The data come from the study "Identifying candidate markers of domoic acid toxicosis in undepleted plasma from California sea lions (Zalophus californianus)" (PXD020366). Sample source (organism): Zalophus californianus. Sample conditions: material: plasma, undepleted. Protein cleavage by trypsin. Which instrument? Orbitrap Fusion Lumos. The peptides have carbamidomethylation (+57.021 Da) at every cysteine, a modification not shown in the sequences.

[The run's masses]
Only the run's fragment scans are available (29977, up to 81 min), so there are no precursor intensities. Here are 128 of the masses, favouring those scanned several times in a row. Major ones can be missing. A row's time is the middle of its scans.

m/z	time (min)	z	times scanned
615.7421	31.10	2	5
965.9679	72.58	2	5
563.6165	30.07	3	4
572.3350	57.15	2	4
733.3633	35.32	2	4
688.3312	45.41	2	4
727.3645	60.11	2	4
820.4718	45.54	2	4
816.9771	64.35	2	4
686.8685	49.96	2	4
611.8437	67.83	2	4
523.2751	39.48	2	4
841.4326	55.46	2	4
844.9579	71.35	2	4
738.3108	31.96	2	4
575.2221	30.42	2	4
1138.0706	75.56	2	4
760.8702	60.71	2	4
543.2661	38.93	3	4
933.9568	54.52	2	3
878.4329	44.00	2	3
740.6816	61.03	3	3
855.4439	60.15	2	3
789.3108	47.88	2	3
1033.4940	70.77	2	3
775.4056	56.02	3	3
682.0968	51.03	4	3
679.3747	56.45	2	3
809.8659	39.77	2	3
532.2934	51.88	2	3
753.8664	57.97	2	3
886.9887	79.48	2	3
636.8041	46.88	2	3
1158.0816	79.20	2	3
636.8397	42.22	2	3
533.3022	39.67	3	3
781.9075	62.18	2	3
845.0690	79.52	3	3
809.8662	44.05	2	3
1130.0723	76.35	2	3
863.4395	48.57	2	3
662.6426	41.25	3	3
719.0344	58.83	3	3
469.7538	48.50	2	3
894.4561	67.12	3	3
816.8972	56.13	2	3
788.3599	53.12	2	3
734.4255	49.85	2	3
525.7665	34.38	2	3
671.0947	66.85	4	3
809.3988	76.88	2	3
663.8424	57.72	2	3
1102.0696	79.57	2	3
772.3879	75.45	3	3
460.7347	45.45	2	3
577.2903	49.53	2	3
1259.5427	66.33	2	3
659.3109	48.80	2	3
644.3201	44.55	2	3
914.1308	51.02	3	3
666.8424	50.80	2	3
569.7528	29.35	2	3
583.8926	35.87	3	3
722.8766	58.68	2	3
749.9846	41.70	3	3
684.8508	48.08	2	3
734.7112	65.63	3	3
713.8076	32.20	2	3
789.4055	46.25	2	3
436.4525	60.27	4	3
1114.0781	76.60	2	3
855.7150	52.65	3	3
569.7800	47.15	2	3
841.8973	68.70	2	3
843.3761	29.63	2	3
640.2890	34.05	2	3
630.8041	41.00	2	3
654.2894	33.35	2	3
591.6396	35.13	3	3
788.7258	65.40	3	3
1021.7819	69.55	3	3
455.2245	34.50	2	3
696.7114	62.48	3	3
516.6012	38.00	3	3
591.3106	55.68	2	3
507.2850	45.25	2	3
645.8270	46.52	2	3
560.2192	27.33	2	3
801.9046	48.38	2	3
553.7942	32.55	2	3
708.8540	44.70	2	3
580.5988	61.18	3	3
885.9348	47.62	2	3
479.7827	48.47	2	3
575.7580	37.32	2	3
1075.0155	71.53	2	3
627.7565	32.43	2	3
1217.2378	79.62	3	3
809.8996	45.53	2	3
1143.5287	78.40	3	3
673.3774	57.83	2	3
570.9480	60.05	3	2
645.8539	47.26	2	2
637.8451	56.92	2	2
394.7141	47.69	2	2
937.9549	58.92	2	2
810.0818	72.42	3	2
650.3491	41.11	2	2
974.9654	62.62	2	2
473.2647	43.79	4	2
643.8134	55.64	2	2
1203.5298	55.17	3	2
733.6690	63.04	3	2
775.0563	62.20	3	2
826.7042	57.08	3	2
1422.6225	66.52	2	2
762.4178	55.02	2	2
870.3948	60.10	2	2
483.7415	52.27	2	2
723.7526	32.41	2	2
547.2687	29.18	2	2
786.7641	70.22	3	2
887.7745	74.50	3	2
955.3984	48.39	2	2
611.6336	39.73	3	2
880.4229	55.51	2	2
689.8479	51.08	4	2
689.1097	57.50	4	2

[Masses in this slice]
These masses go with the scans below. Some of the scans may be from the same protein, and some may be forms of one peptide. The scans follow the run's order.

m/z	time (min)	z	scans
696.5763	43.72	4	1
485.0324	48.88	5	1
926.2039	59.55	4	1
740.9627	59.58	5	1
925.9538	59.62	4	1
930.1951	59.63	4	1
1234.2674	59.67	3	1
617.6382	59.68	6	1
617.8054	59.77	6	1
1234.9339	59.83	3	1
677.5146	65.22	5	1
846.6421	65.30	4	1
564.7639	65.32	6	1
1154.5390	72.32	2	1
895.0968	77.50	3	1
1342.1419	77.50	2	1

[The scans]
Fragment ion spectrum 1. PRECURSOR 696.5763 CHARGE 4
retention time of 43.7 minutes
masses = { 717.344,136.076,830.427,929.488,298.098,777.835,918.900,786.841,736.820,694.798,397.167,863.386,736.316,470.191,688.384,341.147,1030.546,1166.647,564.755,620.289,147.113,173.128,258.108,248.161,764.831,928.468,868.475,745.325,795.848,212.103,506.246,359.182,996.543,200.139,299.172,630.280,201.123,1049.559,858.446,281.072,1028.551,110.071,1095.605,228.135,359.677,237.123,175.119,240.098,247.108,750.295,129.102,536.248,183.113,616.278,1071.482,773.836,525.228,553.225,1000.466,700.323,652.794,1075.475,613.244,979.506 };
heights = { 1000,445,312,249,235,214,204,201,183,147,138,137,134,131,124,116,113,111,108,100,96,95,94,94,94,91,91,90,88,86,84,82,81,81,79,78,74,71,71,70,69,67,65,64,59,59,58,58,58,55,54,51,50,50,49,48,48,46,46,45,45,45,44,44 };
Matches:
1. CHVTDHIHAGMETTYTVLPNEETK (prob. 0.99)
Protein: Ceruloplasmin (LOC113918504, A0A6J2CG19)
Annotation: 147.113: y1, 248.161: y2, 506.246: y4, 620.289: y5, 717.344: y6, 830.427: y7, 929.488: y8, 1030.546: y9, 298.098: b2, 397.167: b3, 613.244: b5, 750.295: b6, 863.386: b7, 1071.482: b9, 536.248: b9²⁺, 564.755: b10²⁺, 630.280: b11²⁺, 694.798: b12²⁺, 745.325: b13²⁺, 795.848: b14²⁺, 129.102: y1-H2O, 700.323: y6-NH3, 736.316: b13-H2O²⁺, 786.841: b14-H2O²⁺, 918.900: b16-H2O²⁺, 173.128: int VT-CO, 183.113: int VT-H2O, 201.123: int VT, 212.103: int PN, 341.147: int PNE, 470.191: int PNEE, 110.071: H immonium, 136.076: Y immonium, 736.820: b13-H2O²⁺+i

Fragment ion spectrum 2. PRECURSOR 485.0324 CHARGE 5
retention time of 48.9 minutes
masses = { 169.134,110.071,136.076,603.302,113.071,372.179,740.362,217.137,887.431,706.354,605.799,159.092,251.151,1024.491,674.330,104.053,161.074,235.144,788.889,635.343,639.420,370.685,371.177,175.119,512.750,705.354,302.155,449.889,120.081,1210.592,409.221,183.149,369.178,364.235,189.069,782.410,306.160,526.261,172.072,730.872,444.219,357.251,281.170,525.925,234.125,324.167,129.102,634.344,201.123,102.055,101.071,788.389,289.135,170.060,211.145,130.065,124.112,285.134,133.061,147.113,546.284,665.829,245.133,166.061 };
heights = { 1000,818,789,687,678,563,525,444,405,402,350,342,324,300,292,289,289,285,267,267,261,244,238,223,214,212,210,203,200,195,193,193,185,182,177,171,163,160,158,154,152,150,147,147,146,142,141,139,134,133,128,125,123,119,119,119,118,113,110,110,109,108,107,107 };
Matches:
1. LMGMGNEIDLHSVHFHGHSFR (prob. 0.99)
Protein: Ceruloplasmin (LOC113918504, A0A6J2CG19)
Annotation: 175.119: y1, 409.221: y3, 546.284: y4, 603.302: y5, 740.362: y6, 370.685: y6²⁺, 887.431: y7, 444.219: y7²⁺, 1024.491: y8, 512.750: y8²⁺, 1210.592: y10, 605.799: y10²⁺, 674.330: y11²⁺, 449.889: y11³⁺, 730.872: y12²⁺, 788.389: y13²⁺, 525.925: y13³⁺, 245.133: b2, 302.155: b3, 217.137: a2, 161.074: int MG-CO, 172.072: int GN, 189.069: int MG, 251.151: int LH, 285.134: int HF, 324.167: int HSV, 102.055: E immonium, 104.053: M immonium, 110.071: H immonium, 120.081: F immonium, 526.261: y13³⁺+i

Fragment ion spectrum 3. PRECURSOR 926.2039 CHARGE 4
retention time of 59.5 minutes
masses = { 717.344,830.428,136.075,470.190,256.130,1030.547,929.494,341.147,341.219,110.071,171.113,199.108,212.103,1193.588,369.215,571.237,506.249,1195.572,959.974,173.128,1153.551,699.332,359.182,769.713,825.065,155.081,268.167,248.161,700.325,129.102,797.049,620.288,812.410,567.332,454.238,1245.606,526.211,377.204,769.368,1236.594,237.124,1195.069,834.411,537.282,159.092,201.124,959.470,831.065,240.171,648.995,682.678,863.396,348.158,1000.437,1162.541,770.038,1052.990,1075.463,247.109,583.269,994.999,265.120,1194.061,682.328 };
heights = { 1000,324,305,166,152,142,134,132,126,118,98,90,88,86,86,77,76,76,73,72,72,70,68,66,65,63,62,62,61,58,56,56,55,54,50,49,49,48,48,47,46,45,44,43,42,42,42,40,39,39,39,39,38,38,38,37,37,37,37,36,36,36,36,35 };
Matches:
1. TPGIWLLHCHVTDHIHAGMETTYTVLPNEETK isolated at M+1 (prob. 0.99)
Protein: Ceruloplasmin (LOC113918504, A0A6J2CG19)
Annotation: 248.161: y2, 377.204: y3, 506.249: y4, 620.288: y5, 717.344: y6, 830.428: y7, 929.494: y8, 1030.547: y9, 1194.061: y21²⁺, 199.108: b2, 256.130: b3, 369.215: b4, 834.411: b14²⁺, 959.470: b16²⁺, 994.999: b17²⁺, 682.678: b18³⁺, 1153.551: b20²⁺, 769.368: b20³⁺, 129.102: y1-H2O, 699.332: y6-H2O, 700.325: y6-NH3, 812.410: y7-H2O, 537.282: b5-H2O, 1195.069: b21-H2O²⁺, 1245.606: b22-H2O²⁺, 171.113: a2, 341.219: a4, 155.081: int PG, 173.128: int VT-CO, 201.124: int VT, 212.103: int PN, 237.124: int TY-CO, 247.109: int TY-H2O, 265.120: int TY, 268.167: int PGI, 341.147: int PNE, 470.190: int PNEE, 567.332: int PGIWL, 571.237: int PNEET, 110.071: H immonium, 136.075: Y immonium, 159.092: W immonium, 959.974: b16²⁺+i, 1195.572: b21-H2O²⁺+i

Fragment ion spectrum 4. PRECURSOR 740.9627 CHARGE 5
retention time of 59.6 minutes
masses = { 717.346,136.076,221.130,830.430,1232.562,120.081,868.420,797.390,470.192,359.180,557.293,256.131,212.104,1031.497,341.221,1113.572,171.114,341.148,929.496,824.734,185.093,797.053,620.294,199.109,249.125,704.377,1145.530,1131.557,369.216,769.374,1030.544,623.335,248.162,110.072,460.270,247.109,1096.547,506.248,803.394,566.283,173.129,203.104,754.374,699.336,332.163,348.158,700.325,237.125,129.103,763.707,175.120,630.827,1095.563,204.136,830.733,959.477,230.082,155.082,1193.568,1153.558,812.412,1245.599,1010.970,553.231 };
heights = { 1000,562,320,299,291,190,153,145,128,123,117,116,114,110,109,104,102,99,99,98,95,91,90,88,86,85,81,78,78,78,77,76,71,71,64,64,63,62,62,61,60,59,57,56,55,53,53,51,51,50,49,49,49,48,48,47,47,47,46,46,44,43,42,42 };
Against scan 1, this peptide measures about 917.50 Da heavier. The peaks in common include scan 1's y2, y4, y5, y6, y7, y8 and y9. Moved by the same mass, divided by the ion's charge: scan 1's b12²⁺ to 1153.558 (b20²⁺ here).
Matches:
1. TPGIWLLHCHVTDHIHAGMETTYTVLPNEETK (prob. 0.90)
Protein: Ceruloplasmin (LOC113918504, A0A6J2CG19)
Annotation: 248.162: y2, 506.248: y4, 620.294: y5, 717.346: y6, 359.180: y6²⁺, 830.430: y7, 929.496: y8, 1030.544: y9, 199.109: b2, 256.131: b3, 369.216: b4, 1153.558: b20²⁺, 769.374: b20³⁺, 129.103: y1-H2O, 699.336: y6-H2O, 700.325: y6-NH3, 812.412: y7-H2O, 1245.599: b22-H2O²⁺, 171.114: a2, 341.221: a4, 155.082: int PG, 185.093: int TT-H2O, 203.104: int TT, 212.104: int PN, 341.148: int PNE, 470.192: int PNEE, 110.072: H immonium, 136.076: Y immonium

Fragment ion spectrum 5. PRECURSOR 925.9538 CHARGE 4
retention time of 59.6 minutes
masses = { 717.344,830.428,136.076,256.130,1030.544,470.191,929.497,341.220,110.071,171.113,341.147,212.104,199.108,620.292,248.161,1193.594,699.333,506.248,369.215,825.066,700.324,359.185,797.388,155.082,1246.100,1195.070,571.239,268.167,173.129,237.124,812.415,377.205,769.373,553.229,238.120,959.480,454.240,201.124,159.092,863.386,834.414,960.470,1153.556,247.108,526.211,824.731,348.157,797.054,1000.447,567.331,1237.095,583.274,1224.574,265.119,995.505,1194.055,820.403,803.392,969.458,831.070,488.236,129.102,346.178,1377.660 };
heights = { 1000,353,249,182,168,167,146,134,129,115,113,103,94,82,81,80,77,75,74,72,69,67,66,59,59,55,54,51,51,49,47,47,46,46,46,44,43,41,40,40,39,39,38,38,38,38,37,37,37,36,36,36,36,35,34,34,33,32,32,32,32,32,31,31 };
Same neutral mass as scan 4, in a different charge state and at about the same time. Shared peaks include that scan's b20³⁺, y2, y4, y5, y6, y7, y8 and y9.
Matches:
1. TPGIWLLHCHVTDHIHAGMETTYTVLPNEETK (prob. 0.99)
Protein: Ceruloplasmin (LOC113918504, A0A6J2CG19)
Annotation: 248.161: y2, 377.205: y3, 506.248: y4, 620.292: y5, 717.344: y6, 830.428: y7, 929.497: y8, 1030.544: y9, 199.108: b2, 256.130: b3, 369.215: b4, 834.414: b14²⁺, 959.480: b16²⁺, 1153.556: b20²⁺, 769.373: b20³⁺, 129.102: y1-H2O, 488.236: y4-H2O, 699.333: y6-H2O, 700.324: y6-NH3, 812.415: y7-H2O, 238.120: b3-H2O, 1195.070: b21-H2O²⁺, 1377.660: b24-H2O²⁺, 171.113: a2, 341.220: a4, 155.082: int PG, 173.129: int VT-CO, 201.124: int VT, 212.104: int PN, 237.124: int TY-CO, 247.108: int TY-H2O, 265.119: int TY, 268.167: int PGI, 341.147: int PNE, 470.191: int PNEE, 567.331: int PGIWL, 571.239: int PNEET, 110.071: H immonium, 136.076: Y immonium, 159.092: W immonium

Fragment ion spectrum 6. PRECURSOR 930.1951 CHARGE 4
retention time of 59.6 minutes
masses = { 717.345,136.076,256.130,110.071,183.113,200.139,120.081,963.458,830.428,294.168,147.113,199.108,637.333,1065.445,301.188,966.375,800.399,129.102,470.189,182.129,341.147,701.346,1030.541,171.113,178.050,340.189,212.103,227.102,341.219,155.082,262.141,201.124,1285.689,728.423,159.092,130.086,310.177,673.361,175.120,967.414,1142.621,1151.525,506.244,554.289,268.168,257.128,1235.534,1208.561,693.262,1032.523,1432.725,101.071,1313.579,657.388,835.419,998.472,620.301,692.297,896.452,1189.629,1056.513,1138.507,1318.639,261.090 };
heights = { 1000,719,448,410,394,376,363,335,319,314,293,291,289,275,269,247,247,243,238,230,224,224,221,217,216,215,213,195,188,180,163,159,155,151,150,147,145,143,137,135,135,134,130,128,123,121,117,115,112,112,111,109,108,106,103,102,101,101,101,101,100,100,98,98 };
Matches:
1. TPGIWLLHCHVTDHIHAGM[+15.9949]ETTYTVLPNEETK isolated at M+1 (prob. 0.85)
Protein: Ceruloplasmin (LOC113918504, A0A6J2CG19)
Annotation: 147.113: y1, 506.244: y4, 717.345: y6, 830.428: y7, 1030.541: y9, 1151.525: y20²⁺, 199.108: b2, 256.130: b3, 129.102: y1-H2O, 130.086: y1-NH3, 171.113: a2, 268.168: int PGI, 341.147: int PNE, 470.189: int PNEE, 110.071: H immonium, 136.076: Y immonium, 159.092: W immonium

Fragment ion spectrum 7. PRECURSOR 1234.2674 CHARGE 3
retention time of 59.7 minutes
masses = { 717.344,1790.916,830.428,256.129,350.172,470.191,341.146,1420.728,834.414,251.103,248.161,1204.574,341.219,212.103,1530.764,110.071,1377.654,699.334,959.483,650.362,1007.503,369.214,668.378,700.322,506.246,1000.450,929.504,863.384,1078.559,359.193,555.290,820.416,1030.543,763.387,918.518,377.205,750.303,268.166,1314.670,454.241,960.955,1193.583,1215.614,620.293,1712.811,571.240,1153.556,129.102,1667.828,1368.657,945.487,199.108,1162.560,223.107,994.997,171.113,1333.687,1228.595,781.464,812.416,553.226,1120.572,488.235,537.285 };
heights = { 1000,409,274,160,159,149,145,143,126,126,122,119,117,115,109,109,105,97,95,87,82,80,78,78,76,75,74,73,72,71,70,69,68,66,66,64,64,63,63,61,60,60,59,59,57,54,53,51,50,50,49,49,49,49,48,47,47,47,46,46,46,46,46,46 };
Same neutral mass as scan 4, at another charge and at about the same time. The peaks in common include that scan's b20²⁺, y2, y4, y5, y6, y7, y8 and y9.
Matches:
1. TPGIWLLHCHVTDHIHAGMETTYTVLPNEETK (prob. 0.99)
Protein: Ceruloplasmin (LOC113918504, A0A6J2CG19)
Annotation: 248.161: y2, 377.205: y3, 506.246: y4, 620.293: y5, 717.344: y6, 830.428: y7, 929.504: y8, 1030.543: y9, 1712.811: y15, 960.955: y17²⁺, 199.108: b2, 256.129: b3, 369.214: b4, 555.290: b5, 668.378: b6, 781.464: b7, 918.518: b8, 1078.559: b9, 1215.614: b10, 1314.670: b11, 1530.764: b13, 1667.828: b14, 834.414: b14²⁺, 959.483: b16²⁺, 994.997: b17²⁺, 1153.556: b20²⁺, 129.102: y1-H2O, 359.193: y3-H2O, 488.235: y4-H2O, 699.334: y6-H2O, 700.322: y6-NH3, 350.172: y6-H2O²⁺, 812.416: y7-H2O, 537.285: b5-H2O, 650.362: b6-H2O, 1377.654: b24-H2O²⁺, 171.113: a2, 341.219: a4, 1228.595: prec-NH3³⁺, 212.103: int PN, 268.166: int PGI, 341.146: int PNE, 470.191: int PNEE, 571.240: int PNEET, 110.071: H immonium

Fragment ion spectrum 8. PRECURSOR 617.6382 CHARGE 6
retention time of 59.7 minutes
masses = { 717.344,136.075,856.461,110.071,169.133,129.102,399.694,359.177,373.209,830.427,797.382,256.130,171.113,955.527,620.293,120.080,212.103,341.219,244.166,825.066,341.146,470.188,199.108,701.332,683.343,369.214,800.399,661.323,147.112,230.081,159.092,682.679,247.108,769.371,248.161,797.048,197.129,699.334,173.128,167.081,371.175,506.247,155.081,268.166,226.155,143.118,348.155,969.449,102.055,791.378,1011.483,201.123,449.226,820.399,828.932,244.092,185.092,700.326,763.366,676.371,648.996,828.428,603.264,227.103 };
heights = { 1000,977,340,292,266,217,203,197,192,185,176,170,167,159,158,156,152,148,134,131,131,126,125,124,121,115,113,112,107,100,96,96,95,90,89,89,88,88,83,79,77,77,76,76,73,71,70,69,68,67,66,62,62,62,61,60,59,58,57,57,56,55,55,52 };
Same neutral mass as scan 5, at another charge and at about the same time. Shared peaks include that scan's b3, b4, b20³⁺, y2, y4, y5, y6 and y7.
Matches:
1. TPGIWLLHCHVTDHIHAGMETTYTVLPNEETK (prob. 0.90)
Protein: Ceruloplasmin (LOC113918504, A0A6J2CG19)
Annotation: 147.112: y1, 248.161: y2, 506.247: y4, 620.293: y5, 717.344: y6, 359.177: y6²⁺, 830.427: y7, 199.108: b2, 256.130: b3, 369.214: b4, 682.679: b18³⁺, 769.371: b20³⁺, 129.102: y1-H2O, 603.264: y5-NH3, 699.334: y6-H2O, 171.113: a2, 341.219: a4, 155.081: int PG, 173.128: int VT-CO, 201.123: int VT, 212.103: int PN, 244.092: int NE, 268.166: int PGI, 341.146: int PNE, 470.188: int PNEE, 102.055: E immonium, 110.071: H immonium, 136.075: Y immonium, 159.092: W immonium

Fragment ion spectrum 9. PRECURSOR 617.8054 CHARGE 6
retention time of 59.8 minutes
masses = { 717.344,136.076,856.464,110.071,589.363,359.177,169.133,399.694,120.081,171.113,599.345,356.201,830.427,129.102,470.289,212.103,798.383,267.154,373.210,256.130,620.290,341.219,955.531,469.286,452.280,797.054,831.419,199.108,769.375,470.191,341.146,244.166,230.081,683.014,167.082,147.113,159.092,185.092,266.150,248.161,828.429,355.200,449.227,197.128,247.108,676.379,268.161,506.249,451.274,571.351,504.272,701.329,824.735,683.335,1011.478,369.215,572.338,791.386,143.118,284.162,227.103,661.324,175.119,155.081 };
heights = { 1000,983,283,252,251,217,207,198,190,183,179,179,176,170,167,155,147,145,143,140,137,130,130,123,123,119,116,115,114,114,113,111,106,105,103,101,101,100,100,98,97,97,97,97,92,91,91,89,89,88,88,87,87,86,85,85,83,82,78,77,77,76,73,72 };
Matches:
1. TPGIWLLHCHVTDHIHAGMETTYTVLPNEETK isolated at M+1 (prob. 0.90)
Protein: Ceruloplasmin (LOC113918504, A0A6J2CG19)
Annotation: 147.113: y1, 248.161: y2, 506.249: y4, 620.290: y5, 717.344: y6, 359.177: y6²⁺, 830.427: y7, 199.108: b2, 256.130: b3, 369.215: b4, 769.375: b20³⁺, 129.102: y1-H2O, 171.113: a2, 341.219: a4, 341.146: int PNE, 470.191: int PNEE, 110.071: H immonium, 136.076: Y immonium, 159.092: W immonium

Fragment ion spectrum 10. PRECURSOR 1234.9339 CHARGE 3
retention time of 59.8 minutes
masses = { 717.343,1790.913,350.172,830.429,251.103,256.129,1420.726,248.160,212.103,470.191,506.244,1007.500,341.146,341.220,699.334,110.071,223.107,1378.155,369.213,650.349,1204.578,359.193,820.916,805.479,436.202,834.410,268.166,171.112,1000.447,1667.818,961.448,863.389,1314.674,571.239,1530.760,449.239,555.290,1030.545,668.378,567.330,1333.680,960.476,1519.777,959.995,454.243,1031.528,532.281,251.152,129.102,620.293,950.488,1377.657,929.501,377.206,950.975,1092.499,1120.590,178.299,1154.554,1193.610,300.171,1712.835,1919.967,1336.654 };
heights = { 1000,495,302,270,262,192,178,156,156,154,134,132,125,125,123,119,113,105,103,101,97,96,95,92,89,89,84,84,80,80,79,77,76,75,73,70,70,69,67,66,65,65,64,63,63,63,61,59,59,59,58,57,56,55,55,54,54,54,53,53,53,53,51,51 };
Matches:
1. TPGIWLLHCHVTDHIHAGMETTYTVLPNEETK isolated at M+2 (prob. 0.99)
Protein: Ceruloplasmin (LOC113918504, A0A6J2CG19)
Annotation: 248.160: y2, 377.206: y3, 506.244: y4, 620.293: y5, 717.343: y6, 830.429: y7, 929.501: y8, 1030.545: y9, 1193.610: y10, 1712.835: y15, 256.129: b3, 369.213: b4, 555.290: b5, 668.378: b6, 1314.674: b11, 1530.760: b13, 1667.818: b14, 834.410: b14²⁺, 129.102: y1-H2O, 359.193: y3-H2O, 699.334: y6-H2O, 350.172: y6-H2O²⁺, 950.488: b16-H2O²⁺, 1377.657: b24-H2O²⁺, 171.112: a2, 341.220: a4, 212.103: int PN, 251.152: int LH, 268.166: int PGI, 300.171: int IW, 341.146: int PNE, 454.243: int PGIW, 470.191: int PNEE, 567.330: int PGIWL, 571.239: int PNEET, 110.071: H immonium, 1378.155: b24-H2O²⁺+i

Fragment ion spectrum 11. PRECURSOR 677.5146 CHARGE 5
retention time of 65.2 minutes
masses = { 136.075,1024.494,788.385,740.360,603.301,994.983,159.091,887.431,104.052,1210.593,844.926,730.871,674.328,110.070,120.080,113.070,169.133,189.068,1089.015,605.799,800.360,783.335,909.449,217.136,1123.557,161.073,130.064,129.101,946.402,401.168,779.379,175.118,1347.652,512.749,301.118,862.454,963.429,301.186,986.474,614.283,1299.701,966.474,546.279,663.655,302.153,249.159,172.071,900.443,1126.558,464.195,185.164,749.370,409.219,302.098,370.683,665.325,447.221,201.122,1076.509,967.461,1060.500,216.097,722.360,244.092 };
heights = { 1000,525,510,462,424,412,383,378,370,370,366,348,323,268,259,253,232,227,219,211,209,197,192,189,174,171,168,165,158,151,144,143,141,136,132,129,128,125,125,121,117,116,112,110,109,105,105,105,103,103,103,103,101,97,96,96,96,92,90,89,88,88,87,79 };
Against scan 2, this peptide measures about 962.41 Da heavier. Recurring here: that scan's y7, y8, y8²⁺, y10, y10²⁺, y11²⁺, y12²⁺ and y13²⁺.
Matches:
1. VGDEVNWYLMGMGNEIDLHSVHFHGHSFR (prob. 0.99)
Protein: Ceruloplasmin (LOC113918504, A0A6J2CG19)
Annotation: 175.118: y1, 409.219: y3, 546.279: y4, 603.301: y5, 302.153: y5²⁺, 740.360: y6, 370.683: y6²⁺, 887.431: y7, 1024.494: y8, 512.749: y8²⁺, 1123.557: y9, 1210.593: y10, 605.799: y10²⁺, 1347.652: y11, 674.328: y11²⁺, 730.871: y12²⁺, 788.385: y13²⁺, 844.926: y14²⁺, 909.449: y15²⁺, 966.474: y16²⁺, 994.983: y17²⁺, 663.655: y17³⁺, 1060.500: y18²⁺, 1089.015: y19²⁺, 401.168: b4, 614.283: b6, 800.360: b7, 963.429: b8, 1076.509: b9, 665.325: y11-H2O²⁺, 779.379: y13-H2O²⁺, 900.443: y15-H2O²⁺, 986.474: y17-NH3²⁺, 783.335: b7-NH3, 946.402: b8-NH3, 129.101: a2, 161.073: int MG-CO, 172.071: int GN, 189.068: int MG, 216.097: int NE-CO, 244.092: int NE, 302.098: int GDE, 464.195: int NWY, 104.052: M immonium, 110.070: H immonium, 120.080: F immonium, 136.075: Y immonium, 159.091: W immonium

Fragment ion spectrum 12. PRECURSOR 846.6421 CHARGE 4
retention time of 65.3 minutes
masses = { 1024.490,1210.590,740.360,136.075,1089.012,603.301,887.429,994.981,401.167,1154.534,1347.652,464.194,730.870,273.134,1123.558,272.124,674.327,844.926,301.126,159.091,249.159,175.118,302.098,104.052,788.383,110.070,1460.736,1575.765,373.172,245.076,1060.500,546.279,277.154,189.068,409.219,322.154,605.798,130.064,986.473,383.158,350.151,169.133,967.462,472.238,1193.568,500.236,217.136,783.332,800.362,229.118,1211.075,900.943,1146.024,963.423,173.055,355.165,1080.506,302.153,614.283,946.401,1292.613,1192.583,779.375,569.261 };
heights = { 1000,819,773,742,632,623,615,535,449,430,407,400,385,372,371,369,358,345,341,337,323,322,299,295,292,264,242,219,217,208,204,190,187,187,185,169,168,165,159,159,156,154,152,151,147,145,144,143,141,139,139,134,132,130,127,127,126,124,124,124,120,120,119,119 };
The same neutral mass as scan 11, at another charge and at about the same time. The peaks in common include scan 11's y11, y11²⁺, y12²⁺, y13²⁺, y14²⁺, y17²⁺, y18²⁺ and y19²⁺.
Matches:
1. VGDEVNWYLMGMGNEIDLHSVHFHGHSFR (prob. 0.99)
Protein: Ceruloplasmin (LOC113918504, A0A6J2CG19)
Annotation: 175.118: y1, 409.219: y3, 546.279: y4, 603.301: y5, 302.153: y5²⁺, 740.360: y6, 887.429: y7, 1024.490: y8, 1123.558: y9, 1210.590: y10, 605.798: y10²⁺, 1347.652: y11, 674.327: y11²⁺, 1460.736: y12, 730.870: y12²⁺, 1575.765: y13, 788.383: y13²⁺, 844.926: y14²⁺, 994.981: y17²⁺, 1060.500: y18²⁺, 1089.012: y19²⁺, 1154.534: y20²⁺, 1211.075: y21²⁺, 1292.613: y22²⁺, 272.124: b3, 401.167: b4, 500.236: b5, 614.283: b6, 800.362: b7, 963.423: b8, 1192.583: y10-H2O, 1193.568: y10-NH3, 779.375: y13-H2O²⁺, 986.473: y17-NH3²⁺, 1080.506: y19-NH3²⁺, 1146.024: y20-NH3²⁺, 383.158: b4-H2O, 783.332: b7-NH3, 946.401: b8-NH3, 373.172: a4, 472.238: a5, 173.055: int GD, 189.068: int MG, 229.118: int EV, 245.076: int DE, 249.159: int YL-CO, 277.154: int YL, 302.098: int GDE, 322.154: int WY-CO, 350.151: int WY, 464.194: int NWY, 104.052: M immonium, 110.070: H immonium, 136.075: Y immonium, 159.091: W immonium

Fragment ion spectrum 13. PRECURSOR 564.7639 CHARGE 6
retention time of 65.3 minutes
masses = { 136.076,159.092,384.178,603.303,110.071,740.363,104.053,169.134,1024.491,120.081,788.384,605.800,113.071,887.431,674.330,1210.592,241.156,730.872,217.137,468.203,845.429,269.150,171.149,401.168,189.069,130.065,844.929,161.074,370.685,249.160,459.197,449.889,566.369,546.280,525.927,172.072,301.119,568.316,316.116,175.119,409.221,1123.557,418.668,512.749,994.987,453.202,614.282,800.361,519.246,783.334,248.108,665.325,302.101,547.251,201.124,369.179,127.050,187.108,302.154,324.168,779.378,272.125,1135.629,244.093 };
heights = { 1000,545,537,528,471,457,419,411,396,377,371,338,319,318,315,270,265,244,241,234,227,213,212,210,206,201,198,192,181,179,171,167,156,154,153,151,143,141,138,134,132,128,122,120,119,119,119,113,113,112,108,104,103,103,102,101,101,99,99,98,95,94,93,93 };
Same neutral mass as scan 12, at another charge and at about the same time. Shared peaks include scan 12's y9, y10, y10²⁺, y11²⁺, y12²⁺, y13²⁺, y14²⁺ and y17²⁺.
Matches:
1. VGDEVNWYLMGMGNEIDLHSVHFHGHSFR (prob. 0.99)
Protein: Ceruloplasmin (LOC113918504, A0A6J2CG19)
Annotation: 175.119: y1, 409.221: y3, 546.280: y4, 603.303: y5, 302.154: y5²⁺, 740.363: y6, 370.685: y6²⁺, 887.431: y7, 1024.491: y8, 512.749: y8²⁺, 1123.557: y9, 1210.592: y10, 605.800: y10²⁺, 674.330: y11²⁺, 449.889: y11³⁺, 730.872: y12²⁺, 788.384: y13²⁺, 525.927: y13³⁺, 844.929: y14²⁺, 994.987: y17²⁺, 272.125: b3, 401.168: b4, 614.282: b6, 800.361: b7, 665.325: y11-H2O²⁺, 779.378: y13-H2O²⁺, 783.334: b7-NH3, 161.074: int MG-CO, 172.072: int GN, 187.108: int SV, 189.069: int MG, 244.093: int NE, 302.101: int GDE, 324.168: int HSV, 104.053: M immonium, 110.071: H immonium, 120.081: F immonium, 136.076: Y immonium, 159.092: W immonium, 845.429: y14²⁺+i

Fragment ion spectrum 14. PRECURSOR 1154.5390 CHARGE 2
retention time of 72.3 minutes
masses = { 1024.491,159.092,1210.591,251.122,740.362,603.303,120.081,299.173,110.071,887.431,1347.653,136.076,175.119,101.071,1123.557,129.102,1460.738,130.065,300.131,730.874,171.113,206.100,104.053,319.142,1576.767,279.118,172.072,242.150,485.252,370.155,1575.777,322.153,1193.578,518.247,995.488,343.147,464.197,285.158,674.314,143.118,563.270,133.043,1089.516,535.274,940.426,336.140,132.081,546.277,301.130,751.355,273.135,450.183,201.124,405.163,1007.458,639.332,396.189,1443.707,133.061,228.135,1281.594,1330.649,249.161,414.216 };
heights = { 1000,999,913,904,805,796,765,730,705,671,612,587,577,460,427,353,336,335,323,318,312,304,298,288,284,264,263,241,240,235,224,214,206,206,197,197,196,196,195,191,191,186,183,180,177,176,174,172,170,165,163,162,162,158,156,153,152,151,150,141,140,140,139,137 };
Against scan 2, the neutral mass is about 113.06 Da lighter. The peaks in common include scan 2's y1, y4, y5, y6, y7, y8, y10 and y12²⁺.
Matches:
1. MGMGNEIDLHSVHFHGHSFR (prob. 0.90)
Protein: Ceruloplasmin (LOC113918504, A0A6J2CG19)
Annotation: 175.119: y1, 546.277: y4, 603.303: y5, 740.362: y6, 887.431: y7, 1024.491: y8, 1123.557: y9, 1210.591: y10, 1347.653: y11, 1460.738: y12, 730.874: y12²⁺, 1575.777: y13, 1007.458: y8-NH3, 1443.707: y12-NH3, 172.072: int GN, 104.053: M immonium, 110.071: H immonium, 120.081: F immonium, 1576.767: y13+i

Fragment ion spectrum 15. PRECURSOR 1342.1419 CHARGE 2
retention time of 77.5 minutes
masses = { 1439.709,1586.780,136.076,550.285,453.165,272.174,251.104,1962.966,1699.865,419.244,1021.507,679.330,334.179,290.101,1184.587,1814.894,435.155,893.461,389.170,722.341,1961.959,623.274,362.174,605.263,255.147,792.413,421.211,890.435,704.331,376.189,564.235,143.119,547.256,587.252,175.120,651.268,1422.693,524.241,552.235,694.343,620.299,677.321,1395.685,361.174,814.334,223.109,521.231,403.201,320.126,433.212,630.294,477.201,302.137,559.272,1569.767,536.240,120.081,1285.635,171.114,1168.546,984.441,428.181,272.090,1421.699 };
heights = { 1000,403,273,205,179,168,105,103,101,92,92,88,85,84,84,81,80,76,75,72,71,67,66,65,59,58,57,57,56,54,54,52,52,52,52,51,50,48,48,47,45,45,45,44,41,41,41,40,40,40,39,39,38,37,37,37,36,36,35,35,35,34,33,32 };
Matches:
1. GIYSSDVFDIFPGTYQTLEMFPR (prob. 0.99)
Protein: Ceruloplasmin (LOC113918504, A0A6J2CG19)
Annotation: 175.120: y1, 272.174: y2, 419.244: y3, 550.285: y4, 679.330: y5, 792.413: y6, 893.461: y7, 1184.587: y9, 1285.635: y10, 1439.709: y12, 1586.780: y13, 1699.865: y14, 1814.894: y15, 1961.959: y16, 171.114: b2, 334.179: b3, 421.211: b4, 623.274: b6, 722.341: b7, 984.441: b9, 255.147: y2-NH3, 1421.699: y12-H2O, 1422.693: y12-NH3, 1569.767: y13-NH3, 403.201: b4-H2O, 605.263: b6-H2O, 704.331: b7-H2O, 143.119: a2, 694.343: a7, 223.109: int YS-CO, 251.104: int YS, 272.090: int SSD-H2O, 290.101: int SSD, 302.137: int SDV, 362.174: int DVF, 376.189: int FDI, 389.170: int SSDV, 453.165: int YSSD, 477.201: int DVFD, 547.256: int PGTYQ, 120.081: F immonium, 136.076: Y immonium, 1962.966: y16+i

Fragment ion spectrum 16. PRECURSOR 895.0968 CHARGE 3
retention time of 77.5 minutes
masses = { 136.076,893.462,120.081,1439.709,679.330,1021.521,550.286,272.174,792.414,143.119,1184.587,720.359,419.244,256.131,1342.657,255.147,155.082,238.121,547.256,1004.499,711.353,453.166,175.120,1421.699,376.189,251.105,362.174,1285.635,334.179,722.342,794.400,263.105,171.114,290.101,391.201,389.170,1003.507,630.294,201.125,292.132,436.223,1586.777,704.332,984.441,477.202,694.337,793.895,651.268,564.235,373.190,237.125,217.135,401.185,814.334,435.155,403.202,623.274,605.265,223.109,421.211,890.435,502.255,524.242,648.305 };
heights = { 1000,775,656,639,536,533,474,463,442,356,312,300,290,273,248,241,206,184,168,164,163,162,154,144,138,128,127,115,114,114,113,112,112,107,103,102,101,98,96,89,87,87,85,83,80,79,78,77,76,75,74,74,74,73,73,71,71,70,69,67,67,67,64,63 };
Same neutral mass as scan 15, in a different charge state and at about the same time. Recurring here: that scan's y4, y5, y6, y7, y9, y10, y12 and y13.
Matches:
1. GIYSSDVFDIFPGTYQTLEMFPR (prob. 0.99)
Protein: Ceruloplasmin (LOC113918504, A0A6J2CG19)
Annotation: 175.120: y1, 272.174: y2, 419.244: y3, 550.286: y4, 679.330: y5, 792.414: y6, 893.462: y7, 1021.521: y8, 1184.587: y9, 1285.635: y10, 1342.657: y11, 1439.709: y12, 720.359: y12²⁺, 1586.777: y13, 793.895: y13²⁺, 171.114: b2, 334.179: b3, 421.211: b4, 623.274: b6, 722.342: b7, 984.441: b9, 255.147: y2-NH3, 1003.507: y8-H2O, 1004.499: y8-NH3, 502.255: y8-H2O²⁺, 1421.699: y12-H2O, 711.353: y12-H2O²⁺, 403.202: b4-H2O, 605.265: b6-H2O, 704.332: b7-H2O, 143.119: a2, 155.082: int PG, 223.109: int YS-CO, 238.121: int PGT-H2O, 251.105: int YS, 256.131: int PGT, 263.105: int FD, 290.101: int SSD, 292.132: int YQ, 362.174: int DVF, 376.189: int FDI, 389.170: int SSDV, 453.166: int YSSD, 477.202: int DVFD, 547.256: int PGTYQ, 648.305: int PGTYQT, 120.081: F immonium, 136.076: Y immonium, 794.400: y13²⁺+i

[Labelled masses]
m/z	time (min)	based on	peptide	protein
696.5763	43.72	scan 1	CHVTDHIHAGMETTYTVLPNEETK	Ceruloplasmin (A0A6J2CG19)
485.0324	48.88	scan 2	LMGMGNEIDLHSVHFHGHSFR	Ceruloplasmin (A0A6J2CG19)
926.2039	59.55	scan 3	TPGIWLLHCHVTDHIHAGMETTYTVLPNEETK isolated at M+1	Ceruloplasmin (A0A6J2CG19)
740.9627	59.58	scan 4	TPGIWLLHCHVTDHIHAGMETTYTVLPNEETK	Ceruloplasmin (A0A6J2CG19)
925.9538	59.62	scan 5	TPGIWLLHCHVTDHIHAGMETTYTVLPNEETK	Ceruloplasmin (A0A6J2CG19)
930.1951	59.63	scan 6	TPGIWLLHCHVTDHIHAGM[+15.9949]ETTYTVLPNEETK isolated at M+1	Ceruloplasmin (A0A6J2CG19)
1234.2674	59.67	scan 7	TPGIWLLHCHVTDHIHAGMETTYTVLPNEETK	Ceruloplasmin (A0A6J2CG19)
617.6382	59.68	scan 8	TPGIWLLHCHVTDHIHAGMETTYTVLPNEETK	Ceruloplasmin (A0A6J2CG19)
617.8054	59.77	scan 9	TPGIWLLHCHVTDHIHAGMETTYTVLPNEETK isolated at M+1	Ceruloplasmin (A0A6J2CG19)
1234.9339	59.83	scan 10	TPGIWLLHCHVTDHIHAGMETTYTVLPNEETK isolated at M+2	Ceruloplasmin (A0A6J2CG19)
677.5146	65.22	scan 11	VGDEVNWYLMGMGNEIDLHSVHFHGHSFR	Ceruloplasmin (A0A6J2CG19)
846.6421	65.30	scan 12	VGDEVNWYLMGMGNEIDLHSVHFHGHSFR	Ceruloplasmin (A0A6J2CG19)
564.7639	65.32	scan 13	VGDEVNWYLMGMGNEIDLHSVHFHGHSFR	Ceruloplasmin (A0A6J2CG19)
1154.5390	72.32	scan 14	MGMGNEIDLHSVHFHGHSFR	Ceruloplasmin (A0A6J2CG19)
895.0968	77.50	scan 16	GIYSSDVFDIFPGTYQTLEMFPR	Ceruloplasmin (A0A6J2CG19)
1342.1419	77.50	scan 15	GIYSSDVFDIFPGTYQTLEMFPR	Ceruloplasmin (A0A6J2CG19)

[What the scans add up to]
- Scans 1, 2, 3, 4, 5, 6, 7, 8, 9, 10, 11, 12, 13, 14, 15 and 16: 6 peptides of Ceruloplasmin (LOC113918504, A0A6J2CG19). These scans cover residues 976-1004 and 1009-1063 of its 1065 residues.